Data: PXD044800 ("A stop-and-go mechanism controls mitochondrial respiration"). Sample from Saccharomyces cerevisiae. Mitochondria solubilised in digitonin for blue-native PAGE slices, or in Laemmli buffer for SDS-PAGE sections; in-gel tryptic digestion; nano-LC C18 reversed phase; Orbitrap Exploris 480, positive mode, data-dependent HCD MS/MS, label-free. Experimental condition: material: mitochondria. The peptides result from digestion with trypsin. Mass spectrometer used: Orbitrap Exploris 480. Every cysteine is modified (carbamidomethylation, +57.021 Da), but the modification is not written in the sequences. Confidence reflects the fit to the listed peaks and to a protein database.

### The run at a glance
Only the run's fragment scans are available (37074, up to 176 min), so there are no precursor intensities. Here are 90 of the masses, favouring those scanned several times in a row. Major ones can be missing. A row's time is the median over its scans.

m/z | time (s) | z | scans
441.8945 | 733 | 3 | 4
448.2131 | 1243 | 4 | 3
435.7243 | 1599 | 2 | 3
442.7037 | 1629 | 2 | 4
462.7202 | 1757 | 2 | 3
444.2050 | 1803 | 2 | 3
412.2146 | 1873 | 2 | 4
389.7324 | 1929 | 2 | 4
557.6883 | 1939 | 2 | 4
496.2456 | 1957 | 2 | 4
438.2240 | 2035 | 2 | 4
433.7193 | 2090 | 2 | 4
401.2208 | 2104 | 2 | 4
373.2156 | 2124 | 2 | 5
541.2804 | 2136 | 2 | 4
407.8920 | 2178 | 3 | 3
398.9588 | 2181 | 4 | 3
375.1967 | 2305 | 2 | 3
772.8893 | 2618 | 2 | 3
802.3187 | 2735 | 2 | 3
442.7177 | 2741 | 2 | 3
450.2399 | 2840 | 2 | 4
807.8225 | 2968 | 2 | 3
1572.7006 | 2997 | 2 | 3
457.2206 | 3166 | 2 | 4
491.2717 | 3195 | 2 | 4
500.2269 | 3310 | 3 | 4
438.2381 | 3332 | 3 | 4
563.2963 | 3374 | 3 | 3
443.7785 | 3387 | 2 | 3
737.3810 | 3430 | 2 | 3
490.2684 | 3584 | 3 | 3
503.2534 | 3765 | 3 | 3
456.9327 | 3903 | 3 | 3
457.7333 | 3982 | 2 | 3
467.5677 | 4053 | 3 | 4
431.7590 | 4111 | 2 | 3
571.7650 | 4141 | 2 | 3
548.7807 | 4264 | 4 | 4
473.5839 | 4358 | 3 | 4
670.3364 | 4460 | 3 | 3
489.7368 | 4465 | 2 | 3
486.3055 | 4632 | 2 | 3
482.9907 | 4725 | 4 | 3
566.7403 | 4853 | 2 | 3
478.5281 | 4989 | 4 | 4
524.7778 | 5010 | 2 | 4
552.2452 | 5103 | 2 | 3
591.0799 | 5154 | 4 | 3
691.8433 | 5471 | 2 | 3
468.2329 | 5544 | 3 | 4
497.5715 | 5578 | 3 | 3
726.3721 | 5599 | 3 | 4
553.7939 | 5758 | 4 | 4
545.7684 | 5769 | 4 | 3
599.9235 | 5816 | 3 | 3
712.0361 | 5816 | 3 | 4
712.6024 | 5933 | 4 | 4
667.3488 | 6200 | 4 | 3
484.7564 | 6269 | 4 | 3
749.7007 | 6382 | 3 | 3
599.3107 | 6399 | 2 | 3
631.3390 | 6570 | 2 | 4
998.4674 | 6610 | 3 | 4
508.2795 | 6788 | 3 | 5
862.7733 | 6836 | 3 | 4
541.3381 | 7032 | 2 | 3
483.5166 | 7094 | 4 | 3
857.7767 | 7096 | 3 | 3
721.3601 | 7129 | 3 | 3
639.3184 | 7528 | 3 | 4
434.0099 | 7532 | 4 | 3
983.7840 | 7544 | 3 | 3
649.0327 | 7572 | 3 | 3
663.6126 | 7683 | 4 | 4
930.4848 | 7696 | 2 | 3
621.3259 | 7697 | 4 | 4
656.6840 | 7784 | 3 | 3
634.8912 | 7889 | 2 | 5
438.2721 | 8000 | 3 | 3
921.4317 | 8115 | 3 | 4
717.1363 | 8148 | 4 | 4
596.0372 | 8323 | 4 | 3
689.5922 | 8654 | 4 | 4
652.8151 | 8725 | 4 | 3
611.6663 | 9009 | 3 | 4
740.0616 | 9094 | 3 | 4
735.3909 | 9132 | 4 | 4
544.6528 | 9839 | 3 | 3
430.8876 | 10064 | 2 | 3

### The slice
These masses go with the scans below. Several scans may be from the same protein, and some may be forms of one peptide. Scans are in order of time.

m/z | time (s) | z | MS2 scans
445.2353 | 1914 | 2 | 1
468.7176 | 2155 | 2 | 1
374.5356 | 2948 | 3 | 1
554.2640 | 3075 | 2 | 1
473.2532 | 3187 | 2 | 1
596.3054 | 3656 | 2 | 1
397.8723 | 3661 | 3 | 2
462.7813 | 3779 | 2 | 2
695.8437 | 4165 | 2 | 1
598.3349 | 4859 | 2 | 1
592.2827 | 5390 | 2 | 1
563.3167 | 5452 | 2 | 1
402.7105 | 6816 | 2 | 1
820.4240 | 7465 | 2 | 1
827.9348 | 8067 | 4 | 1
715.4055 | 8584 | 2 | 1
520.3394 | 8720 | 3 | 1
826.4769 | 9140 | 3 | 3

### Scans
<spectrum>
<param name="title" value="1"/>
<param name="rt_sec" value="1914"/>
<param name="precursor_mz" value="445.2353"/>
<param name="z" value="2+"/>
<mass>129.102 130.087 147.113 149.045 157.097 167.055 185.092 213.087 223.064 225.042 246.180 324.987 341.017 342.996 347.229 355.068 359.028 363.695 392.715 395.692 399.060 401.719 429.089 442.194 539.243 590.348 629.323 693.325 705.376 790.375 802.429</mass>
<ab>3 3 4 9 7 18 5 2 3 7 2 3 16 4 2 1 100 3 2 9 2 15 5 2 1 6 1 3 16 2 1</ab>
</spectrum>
Proposed sequence: SPDGSVTVK (99%)
Protein: Acyl-coenzyme A oxidase (POX1, P13711)
Interpreted peaks: 129.102 = y1-H2O; 130.087 = y1-NH3; 147.113 = y1; 157.097 = a2; 185.092 = b2; 246.180 = y2; 347.229 = y3; 392.715 = y8-H2O++; 401.719 = y8++; 590.348 = y6; 705.376 = y7; 802.429 = y8

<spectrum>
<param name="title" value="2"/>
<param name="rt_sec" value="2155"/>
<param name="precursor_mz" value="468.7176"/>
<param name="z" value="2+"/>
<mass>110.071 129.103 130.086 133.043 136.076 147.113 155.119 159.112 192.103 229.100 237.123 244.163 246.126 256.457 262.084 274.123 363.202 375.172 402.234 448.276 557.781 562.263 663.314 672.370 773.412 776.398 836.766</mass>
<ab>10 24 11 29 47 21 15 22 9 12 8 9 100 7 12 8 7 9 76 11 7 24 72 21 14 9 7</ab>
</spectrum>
Proposed sequence: CLTCPSAK (99%)
Protein: Large ribosomal subunit protein mL44 (MRPL3, P36516)
Interpreted peaks: 129.103 = y1-H2O; 130.086 = y1-NH3; 133.043 = a1; 147.113 = y1; 246.126 = a2; 262.084 = internal-TC; 274.123 = b2; 375.172 = b3; 402.234 = y4; 562.263 = y5; 663.314 = y6; 776.398 = y7

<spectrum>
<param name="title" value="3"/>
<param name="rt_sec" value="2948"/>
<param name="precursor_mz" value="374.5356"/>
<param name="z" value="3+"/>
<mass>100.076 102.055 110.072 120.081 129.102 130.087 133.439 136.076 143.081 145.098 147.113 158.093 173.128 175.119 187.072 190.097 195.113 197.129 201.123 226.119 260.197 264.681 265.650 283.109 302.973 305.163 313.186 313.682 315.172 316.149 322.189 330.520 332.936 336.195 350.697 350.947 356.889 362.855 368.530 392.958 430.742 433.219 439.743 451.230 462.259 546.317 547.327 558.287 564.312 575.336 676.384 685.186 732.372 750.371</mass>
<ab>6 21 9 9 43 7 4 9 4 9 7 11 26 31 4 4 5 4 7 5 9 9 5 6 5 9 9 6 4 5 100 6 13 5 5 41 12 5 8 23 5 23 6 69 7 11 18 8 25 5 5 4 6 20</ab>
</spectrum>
Proposed sequence: DKKGELEFR (99%)
Protein: Alpha-mannosidase (AMS1, P22855)
Interpreted peaks: 102.055 = immonium E; 120.081 = immonium F; 158.093 = y1-NH3; 175.119 = y1; 187.072 = internal-GE; 226.119 = y3++; 305.163 = y2-NH3; 322.189 = y2; 336.195 = b6++; 368.530 = precursor-H2O+++; 430.742 = y7-H2O++; 433.219 = y3-H2O; 439.743 = y7++; 451.230 = y3; 558.287 = b5; 564.312 = y4; 732.372 = y6-H2O; 750.371 = y6

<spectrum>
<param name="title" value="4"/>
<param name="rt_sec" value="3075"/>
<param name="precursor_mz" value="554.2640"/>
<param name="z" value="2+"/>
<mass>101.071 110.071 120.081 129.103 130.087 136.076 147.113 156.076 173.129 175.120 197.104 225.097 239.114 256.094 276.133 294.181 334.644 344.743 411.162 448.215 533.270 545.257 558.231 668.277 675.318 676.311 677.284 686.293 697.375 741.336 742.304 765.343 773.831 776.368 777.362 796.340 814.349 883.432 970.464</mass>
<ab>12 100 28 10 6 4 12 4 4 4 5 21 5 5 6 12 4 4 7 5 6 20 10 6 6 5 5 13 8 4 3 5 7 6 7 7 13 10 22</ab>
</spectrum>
Proposed sequence: HSGEFQQFK (99%)
Protein: Acyl-coenzyme A oxidase (POX1, P13711)
Interpreted peaks: 101.071 = immonium Q; 110.071 = immonium H; 120.081 = immonium F; 129.103 = y1-H2O; 130.087 = y1-NH3; 147.113 = y1; 197.104 = a2; 225.097 = b2; 276.133 = internal-FQ; 294.181 = y2; 334.644 = b6-H2O++; 411.162 = b4; 533.270 = y4-NH3; 545.257 = precursor-H2O++; 558.231 = b5; 668.277 = b6-H2O; 686.293 = b6; 796.340 = b7-H2O; 814.349 = b7; 883.432 = y7; 970.464 = y8

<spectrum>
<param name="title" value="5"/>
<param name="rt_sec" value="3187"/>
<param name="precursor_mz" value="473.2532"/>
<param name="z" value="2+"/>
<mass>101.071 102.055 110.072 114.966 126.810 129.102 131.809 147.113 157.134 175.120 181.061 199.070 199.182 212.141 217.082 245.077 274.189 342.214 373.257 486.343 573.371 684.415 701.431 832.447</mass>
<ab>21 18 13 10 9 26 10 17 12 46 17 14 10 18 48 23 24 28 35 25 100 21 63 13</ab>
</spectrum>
Proposed sequence: DEQSIVVR (99%)
Protein: Alpha-mannosidase (AMS1, P22855)
Interpreted peaks: 101.071 = immonium Q; 102.055 = immonium E; 175.120 = y1; 217.082 = a2; 245.077 = b2; 274.189 = y2; 342.214 = y6-H2O++; 373.257 = y3; 486.343 = y4; 573.371 = y5; 701.431 = y6

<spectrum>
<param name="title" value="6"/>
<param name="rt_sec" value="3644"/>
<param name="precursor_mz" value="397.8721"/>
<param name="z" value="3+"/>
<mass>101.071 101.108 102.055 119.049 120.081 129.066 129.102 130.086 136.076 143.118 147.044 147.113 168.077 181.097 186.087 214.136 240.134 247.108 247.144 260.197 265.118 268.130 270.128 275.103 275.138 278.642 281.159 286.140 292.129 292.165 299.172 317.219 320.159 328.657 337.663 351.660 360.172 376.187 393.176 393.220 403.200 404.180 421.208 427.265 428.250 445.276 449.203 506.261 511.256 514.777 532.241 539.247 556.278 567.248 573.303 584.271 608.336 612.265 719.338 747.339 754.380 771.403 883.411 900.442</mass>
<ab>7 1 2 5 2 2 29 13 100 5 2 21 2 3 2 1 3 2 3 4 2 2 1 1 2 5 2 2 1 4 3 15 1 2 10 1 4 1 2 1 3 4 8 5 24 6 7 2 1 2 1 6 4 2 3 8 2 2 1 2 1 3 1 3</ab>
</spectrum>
Proposed sequence: YKEYYQGLK (99%)
Protein: Large ribosomal subunit protein mL44 (MRPL3, P36516)
Interpreted peaks: 101.071 = immonium Q; 101.108 = immonium K; 102.055 = immonium E; 129.102 = y1-H2O; 130.086 = y1-NH3; 136.076 = immonium Y; 147.113 = y1; 186.087 = internal-QG; 260.197 = y2; 275.138 = b2-NH3; 292.129 = internal-YQ; 292.165 = b2; 299.172 = internal-QGL; 317.219 = y3; 403.200 = b3-H2O; 404.180 = b3-NH3; 421.208 = b3; 427.265 = y4-H2O; 428.250 = y4-NH3; 445.276 = y4; 506.261 = y8-NH3++; 514.777 = y8++; 556.278 = a4; 567.248 = b4-NH3; 584.271 = b4; 608.336 = y5; 719.338 = a5; 747.339 = b5; 754.380 = y6-NH3; 771.403 = y6; 883.411 = y7-NH3; 900.442 = y7

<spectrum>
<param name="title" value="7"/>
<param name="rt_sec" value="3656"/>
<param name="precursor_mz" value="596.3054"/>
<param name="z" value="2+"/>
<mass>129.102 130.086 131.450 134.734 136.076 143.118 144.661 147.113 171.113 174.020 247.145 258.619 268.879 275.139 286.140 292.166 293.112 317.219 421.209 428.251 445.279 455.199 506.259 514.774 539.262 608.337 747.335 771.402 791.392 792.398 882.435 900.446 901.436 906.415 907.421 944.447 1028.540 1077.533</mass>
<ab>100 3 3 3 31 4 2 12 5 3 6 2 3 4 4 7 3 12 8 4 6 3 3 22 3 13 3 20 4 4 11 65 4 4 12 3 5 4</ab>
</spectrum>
The same neutral mass as scan 6, in a different charge state and at about the same time. The peaks in common include scan 6's b5, y1, y3, y4, y5, y6, y7 and y8++.
Proposed sequence: YKEYYQGLK (99%)
Protein: Large ribosomal subunit protein mL44 (MRPL3, P36516)
Interpreted peaks: 129.102 = y1-H2O; 130.086 = y1-NH3; 136.076 = immonium Y; 143.118 = internal-GL-CO; 147.113 = y1; 171.113 = internal-GL; 275.139 = b2-NH3; 292.166 = b2; 293.112 = internal-EY; 317.219 = y3; 421.209 = b3; 428.251 = y4-NH3; 445.279 = y4; 506.259 = y8-NH3++; 514.774 = y8++; 608.337 = y5; 747.335 = b5; 771.402 = y6; 882.435 = y7-H2O; 900.446 = y7; 1028.540 = y8

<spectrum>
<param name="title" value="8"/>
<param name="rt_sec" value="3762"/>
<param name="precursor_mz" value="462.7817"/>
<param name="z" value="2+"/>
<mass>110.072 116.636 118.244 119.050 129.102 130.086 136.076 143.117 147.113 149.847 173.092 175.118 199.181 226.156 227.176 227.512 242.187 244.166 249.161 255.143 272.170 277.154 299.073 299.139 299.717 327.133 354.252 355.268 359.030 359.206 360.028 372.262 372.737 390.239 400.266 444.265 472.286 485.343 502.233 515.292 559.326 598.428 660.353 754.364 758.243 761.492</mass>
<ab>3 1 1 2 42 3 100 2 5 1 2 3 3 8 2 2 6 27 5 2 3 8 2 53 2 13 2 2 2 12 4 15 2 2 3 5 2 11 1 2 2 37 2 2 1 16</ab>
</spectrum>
Proposed sequence: YYLIKPK (99%)
Protein: Mitochondrial import inner membrane translocase subunit TIM21 (TIM21, P53220) (or a close relative)
Interpreted peaks: 129.102 = y1-H2O; 130.086 = y1-NH3; 136.076 = immonium Y; 147.113 = y1; 199.181 = internal-LI-CO; 226.156 = y2-H2O; 227.176 = internal-LI; 242.187 = internal-IK; 244.166 = y2; 249.161 = internal-YL-CO; 277.154 = internal-YL; 299.139 = a2; 299.717 = y5++; 327.133 = b2; 354.252 = y3-H2O; 355.268 = internal-LIK; 372.262 = y3; 372.737 = y6-NH3++; 390.239 = internal-YLI; 485.343 = y4; 598.428 = y5; 761.492 = y6

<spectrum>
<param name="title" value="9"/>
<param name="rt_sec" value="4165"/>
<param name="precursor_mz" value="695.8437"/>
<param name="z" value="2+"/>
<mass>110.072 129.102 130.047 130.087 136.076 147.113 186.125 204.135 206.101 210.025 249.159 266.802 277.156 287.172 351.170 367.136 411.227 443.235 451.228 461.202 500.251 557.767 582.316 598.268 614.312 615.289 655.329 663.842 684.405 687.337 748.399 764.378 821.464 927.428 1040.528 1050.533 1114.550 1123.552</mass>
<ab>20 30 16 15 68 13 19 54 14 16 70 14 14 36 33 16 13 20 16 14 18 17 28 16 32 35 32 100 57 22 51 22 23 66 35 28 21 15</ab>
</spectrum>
Proposed sequence: YLDNHGLNIM(+15.99)GK (99%)
Protein: Large ribosomal subunit protein mL44 (MRPL3, P36516)
Interpreted peaks: 110.072 = immonium H; 129.102 = y1-H2O; 130.087 = y1-NH3; 136.076 = immonium Y; 147.113 = y1; 186.125 = y2-H2O; 204.135 = y2; 249.159 = a2; 277.156 = b2; 287.172 = y3-CH4SO; 351.170 = y3; 367.136 = internal-DNH; 443.235 = y8++; 500.251 = y9++; 557.767 = y10++; 582.316 = y11-CH4SO++; 614.312 = y11++; 663.842 = precursor-CH4SO++; 684.405 = y7-CH4SO; 687.337 = precursor-NH3++; 748.399 = y7; 821.464 = y8-CH4SO; 927.428 = b8; 1040.528 = b9; 1050.533 = y10-CH4SO; 1114.550 = y10; 1123.552 = b10-CH4SO

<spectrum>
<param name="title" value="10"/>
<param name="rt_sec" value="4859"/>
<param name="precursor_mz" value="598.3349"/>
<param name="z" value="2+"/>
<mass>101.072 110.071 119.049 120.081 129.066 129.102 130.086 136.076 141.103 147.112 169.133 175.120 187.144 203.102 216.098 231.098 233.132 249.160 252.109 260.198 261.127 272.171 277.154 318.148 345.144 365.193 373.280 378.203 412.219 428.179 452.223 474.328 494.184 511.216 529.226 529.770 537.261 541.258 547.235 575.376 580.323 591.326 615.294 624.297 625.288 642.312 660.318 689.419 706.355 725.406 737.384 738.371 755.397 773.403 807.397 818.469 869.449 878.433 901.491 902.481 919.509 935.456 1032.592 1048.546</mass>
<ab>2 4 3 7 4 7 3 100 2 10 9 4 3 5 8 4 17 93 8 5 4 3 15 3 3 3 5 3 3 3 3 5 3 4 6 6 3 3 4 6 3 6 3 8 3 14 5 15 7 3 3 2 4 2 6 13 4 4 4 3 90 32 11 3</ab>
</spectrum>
Proposed sequence: YITENTTLLK (99%)
Protein: Mitochondrial inner membrane i-AAA protease supercomplex subunit YME1 (YME1, P32795)
Interpreted peaks: 129.102 = y1-H2O; 130.086 = y1-NH3; 136.076 = immonium Y; 147.112 = y1; 203.102 = internal-TT; 216.098 = internal-NT; 231.098 = internal-TE; 249.160 = a2; 260.198 = y2; 277.154 = b2; 373.280 = y3; 378.203 = b3; 474.328 = y4; 575.376 = y5; 689.419 = y6; 818.469 = y7; 901.491 = y8-H2O; 902.481 = y8-NH3; 919.509 = y8; 1032.592 = y9

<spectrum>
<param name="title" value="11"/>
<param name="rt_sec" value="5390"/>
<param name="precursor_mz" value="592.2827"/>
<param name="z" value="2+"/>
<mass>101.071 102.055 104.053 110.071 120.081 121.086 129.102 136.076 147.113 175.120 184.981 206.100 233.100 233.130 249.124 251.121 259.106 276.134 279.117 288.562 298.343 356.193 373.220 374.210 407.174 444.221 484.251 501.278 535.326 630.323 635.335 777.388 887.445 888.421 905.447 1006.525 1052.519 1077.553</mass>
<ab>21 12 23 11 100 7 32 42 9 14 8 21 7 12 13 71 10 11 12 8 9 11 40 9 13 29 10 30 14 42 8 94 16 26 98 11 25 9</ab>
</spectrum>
Proposed sequence: MFQFEQPTR (99%)
Protein: Large ribosomal subunit protein mL44 (MRPL3, P36516)
Interpreted peaks: 101.071 = immonium Q; 102.055 = immonium E; 104.053 = immonium M; 120.081 = immonium F; 121.086 = immonium F 13C; 175.120 = y1; 251.121 = a2; 276.134 = internal-FQ; 279.117 = b2; 356.193 = y3-NH3; 373.220 = y3; 407.174 = b3; 444.221 = y7-H2O++; 484.251 = y4-NH3; 501.278 = y4; 630.323 = y5; 777.388 = y6; 887.445 = y7-H2O; 888.421 = y7-NH3; 905.447 = y7; 1052.519 = y8

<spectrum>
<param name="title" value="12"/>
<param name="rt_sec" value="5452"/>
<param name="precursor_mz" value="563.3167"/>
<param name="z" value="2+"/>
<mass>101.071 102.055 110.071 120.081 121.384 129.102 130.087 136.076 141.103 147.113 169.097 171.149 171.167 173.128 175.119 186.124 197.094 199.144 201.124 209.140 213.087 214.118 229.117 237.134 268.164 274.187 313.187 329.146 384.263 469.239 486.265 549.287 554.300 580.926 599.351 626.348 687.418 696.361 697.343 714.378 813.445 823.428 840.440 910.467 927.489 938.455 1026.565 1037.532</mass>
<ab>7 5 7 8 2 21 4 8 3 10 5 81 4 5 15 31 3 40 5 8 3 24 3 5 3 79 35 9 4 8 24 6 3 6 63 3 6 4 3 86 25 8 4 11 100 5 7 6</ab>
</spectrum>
Proposed sequence: VVNVDLPDVR (99%)
Protein: Mitochondrial inner membrane i-AAA protease supercomplex subunit YME1 (YME1, P32795)
Interpreted peaks: 171.149 = a2; 175.119 = y1; 186.124 = internal-VN-CO; 199.144 = b2; 201.124 = internal-DL-CO; 213.087 = internal-PD; 214.118 = internal-VN; 229.117 = internal-DL; 274.187 = y2; 313.187 = b3; 329.146 = internal-NVD; 469.239 = y4-NH3; 486.265 = y4; 599.351 = y5; 696.361 = y6-H2O; 714.378 = y6; 813.445 = y7; 910.467 = y8-NH3; 927.489 = y8; 1026.565 = y9

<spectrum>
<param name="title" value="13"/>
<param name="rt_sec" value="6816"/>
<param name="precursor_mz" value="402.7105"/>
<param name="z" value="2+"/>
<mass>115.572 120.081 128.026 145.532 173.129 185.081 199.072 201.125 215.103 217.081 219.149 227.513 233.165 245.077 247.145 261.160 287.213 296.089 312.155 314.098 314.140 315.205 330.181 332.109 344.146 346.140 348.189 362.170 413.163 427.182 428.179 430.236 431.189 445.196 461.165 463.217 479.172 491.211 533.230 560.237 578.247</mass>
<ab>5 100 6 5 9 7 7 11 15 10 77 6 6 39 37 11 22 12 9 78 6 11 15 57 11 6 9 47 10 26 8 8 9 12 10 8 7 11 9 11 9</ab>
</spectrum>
Proposed sequence: none found

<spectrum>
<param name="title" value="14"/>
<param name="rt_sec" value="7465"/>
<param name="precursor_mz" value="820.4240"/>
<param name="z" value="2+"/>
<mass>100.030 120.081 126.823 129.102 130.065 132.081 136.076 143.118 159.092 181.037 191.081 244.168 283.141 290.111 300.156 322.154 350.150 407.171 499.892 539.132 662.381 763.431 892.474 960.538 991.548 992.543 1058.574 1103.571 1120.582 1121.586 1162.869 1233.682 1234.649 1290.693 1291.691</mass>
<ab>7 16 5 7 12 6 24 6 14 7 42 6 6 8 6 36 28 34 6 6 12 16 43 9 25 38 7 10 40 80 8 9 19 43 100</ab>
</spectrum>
Proposed sequence: YWGIEVETTSVLSR (90%)
Protein: Large ribosomal subunit protein mL44 (MRPL3, P36516)
Interpreted peaks: 136.076 = immonium Y; 159.092 = immonium W; 300.156 = internal-GIE; 322.154 = a2; 350.150 = b2; 407.171 = b3; 662.381 = y6; 763.431 = y7; 892.474 = y8; 991.548 = y9; 1103.571 = y10-NH3; 1120.582 = y10; 1233.682 = y11; 1290.693 = y12

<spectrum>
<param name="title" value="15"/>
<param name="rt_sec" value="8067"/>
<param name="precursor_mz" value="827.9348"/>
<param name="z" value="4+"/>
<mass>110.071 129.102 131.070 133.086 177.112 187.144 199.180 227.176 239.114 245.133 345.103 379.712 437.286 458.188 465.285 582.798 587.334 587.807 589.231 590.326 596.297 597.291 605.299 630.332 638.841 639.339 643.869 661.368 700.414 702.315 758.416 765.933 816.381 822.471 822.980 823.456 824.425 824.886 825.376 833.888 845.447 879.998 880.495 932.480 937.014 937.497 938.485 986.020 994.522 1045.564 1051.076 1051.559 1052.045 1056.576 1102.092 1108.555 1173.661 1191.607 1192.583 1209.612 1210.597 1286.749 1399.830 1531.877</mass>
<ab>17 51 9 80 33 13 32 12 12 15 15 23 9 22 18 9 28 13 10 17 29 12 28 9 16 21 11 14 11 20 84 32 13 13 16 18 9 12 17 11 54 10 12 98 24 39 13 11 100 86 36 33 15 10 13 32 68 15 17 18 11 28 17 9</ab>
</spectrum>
Proposed sequence: none found

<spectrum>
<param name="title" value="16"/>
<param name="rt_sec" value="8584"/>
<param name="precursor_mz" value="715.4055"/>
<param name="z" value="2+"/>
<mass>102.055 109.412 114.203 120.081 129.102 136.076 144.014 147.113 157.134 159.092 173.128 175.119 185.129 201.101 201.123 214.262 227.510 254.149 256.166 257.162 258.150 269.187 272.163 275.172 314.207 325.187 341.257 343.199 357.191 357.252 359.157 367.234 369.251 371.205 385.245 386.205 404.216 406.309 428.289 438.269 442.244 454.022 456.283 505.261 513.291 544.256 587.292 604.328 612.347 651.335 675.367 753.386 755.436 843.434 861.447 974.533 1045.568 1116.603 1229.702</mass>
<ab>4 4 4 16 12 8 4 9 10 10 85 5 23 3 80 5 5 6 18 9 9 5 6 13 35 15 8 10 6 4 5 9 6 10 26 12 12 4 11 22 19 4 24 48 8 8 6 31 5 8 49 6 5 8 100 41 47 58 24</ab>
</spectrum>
Proposed sequence: SIIAAIWAVTEQK (99%)
Protein: Large ribosomal subunit protein mL44 (MRPL3, P36516)
Interpreted peaks: 102.055 = immonium E; 129.102 = y1-H2O; 147.113 = y1; 157.134 = internal-IA-CO; 159.092 = immonium W; 173.128 = a2; 185.129 = internal-IA; 201.123 = b2; 256.166 = internal-IAA; 257.162 = y2-H2O; 258.150 = y2-NH3; 275.172 = y2; 314.207 = b3; 357.191 = internal-WAV; 357.252 = a4; 359.157 = internal-TEQ; 367.234 = b4-H2O; 369.251 = internal-IIAA; 371.205 = internal-AIW; 385.245 = b4; 386.205 = y3-H2O; 404.216 = y3; 428.289 = a5; 438.269 = b5-H2O; 442.244 = internal-AAIW; 456.283 = b5; 505.261 = y4; 604.328 = y5; 675.367 = y6; 755.436 = b7; 843.434 = y7-H2O; 861.447 = y7; 974.533 = y8; 1045.568 = y9; 1116.603 = y10; 1229.702 = y11

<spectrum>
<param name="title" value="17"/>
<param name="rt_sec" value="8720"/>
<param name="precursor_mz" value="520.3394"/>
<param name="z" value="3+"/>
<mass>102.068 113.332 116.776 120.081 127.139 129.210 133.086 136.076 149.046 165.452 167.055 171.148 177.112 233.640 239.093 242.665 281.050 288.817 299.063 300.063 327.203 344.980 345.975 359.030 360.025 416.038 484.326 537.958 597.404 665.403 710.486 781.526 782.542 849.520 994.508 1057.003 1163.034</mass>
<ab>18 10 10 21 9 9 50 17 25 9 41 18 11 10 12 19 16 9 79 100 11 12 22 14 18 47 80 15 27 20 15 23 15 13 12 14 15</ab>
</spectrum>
Proposed sequence: VVQPQLLALLPIVR (90%)
Protein: Acyl-coenzyme A oxidase (POX1, P13711)
Interpreted peaks: 171.148 = a2; 242.665 = y4++; 327.203 = b3; 484.326 = y4; 597.404 = y5; 665.403 = b6; 710.486 = y6; 781.526 = y7; 849.520 = b8

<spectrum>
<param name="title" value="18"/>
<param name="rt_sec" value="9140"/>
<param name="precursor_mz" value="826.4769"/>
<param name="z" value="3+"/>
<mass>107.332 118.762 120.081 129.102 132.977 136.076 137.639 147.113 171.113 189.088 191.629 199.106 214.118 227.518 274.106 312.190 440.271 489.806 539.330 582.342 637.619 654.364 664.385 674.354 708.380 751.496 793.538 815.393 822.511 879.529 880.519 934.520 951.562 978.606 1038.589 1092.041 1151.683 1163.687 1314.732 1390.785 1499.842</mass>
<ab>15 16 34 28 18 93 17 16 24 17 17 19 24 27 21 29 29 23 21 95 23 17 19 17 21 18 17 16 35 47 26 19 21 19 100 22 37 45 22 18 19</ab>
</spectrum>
Proposed sequence: LPTVVLNAAVNAYISEAVLAHIAK (90%)
Protein: Large ribosomal subunit protein mL44 (MRPL3, P36516)
Interpreted peaks: 129.102 = y1-H2O; 136.076 = immonium Y; 147.113 = y1; 171.113 = internal-AV; 199.106 = internal-PT; 214.118 = internal-VN; 312.190 = b3; 539.330 = y5; 751.496 = y7; 822.511 = y8; 879.529 = b9; 934.520 = y9-NH3; 951.562 = y9; 978.606 = b10; 1038.589 = y10; 1151.683 = y11; 1163.687 = b12; 1314.732 = y12; 1499.842 = y14

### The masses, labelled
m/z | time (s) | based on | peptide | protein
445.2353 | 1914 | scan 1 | SPDGSVTVK | POX1
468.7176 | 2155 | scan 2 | CLTCPSAK | MRPL3
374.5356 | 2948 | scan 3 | DKKGELEFR | AMS1
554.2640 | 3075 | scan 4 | HSGEFQQFK | POX1
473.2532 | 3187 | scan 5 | DEQSIVVR | AMS1
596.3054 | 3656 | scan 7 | YKEYYQGLK | MRPL3
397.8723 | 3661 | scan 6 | YKEYYQGLK | MRPL3
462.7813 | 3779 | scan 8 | YYLIKPK | TIM21 (or a close relative)
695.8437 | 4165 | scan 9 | YLDNHGLNIM(+15.99)GK | MRPL3
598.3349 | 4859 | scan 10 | YITENTTLLK | YME1
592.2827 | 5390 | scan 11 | MFQFEQPTR | MRPL3
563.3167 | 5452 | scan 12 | VVNVDLPDVR | YME1
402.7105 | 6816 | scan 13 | unknown | -
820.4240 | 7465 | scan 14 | YWGIEVETTSVLSR | MRPL3
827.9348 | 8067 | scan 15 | unknown | -
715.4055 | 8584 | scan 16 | SIIAAIWAVTEQK | MRPL3
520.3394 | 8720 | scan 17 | VVQPQLLALLPIVR | POX1
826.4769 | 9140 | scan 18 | LPTVVLNAAVNAYISEAVLAHIAK | MRPL3

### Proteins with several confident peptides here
- Scans 1, 4 and 17: 3 peptides of Acyl-coenzyme A oxidase (POX1, P13711). These scans cover residues 312-320, 633-641 and 651-664 of its 748 residues.
- Scans 2, 6, 7, 9, 11, 14, 16 and 18: 7 peptides of Large ribosomal subunit protein mL44 (MRPL3, P36516). These scans cover residues 73-81, 119-126, 149-160, 178-215, 262-274 and 297-305 of its 390 residues.
- Scans 3 and 5: 2 peptides of Alpha-mannosidase (AMS1, P22855). These scans cover residues 85-93 and 1010-1017 of its 1083 residues.
- Scans 10 and 12: 2 peptides of Mitochondrial inner membrane i-AAA protease supercomplex subunit YME1 (YME1, P32795). These scans cover residues 253-262 and 442-451 of its 747 residues.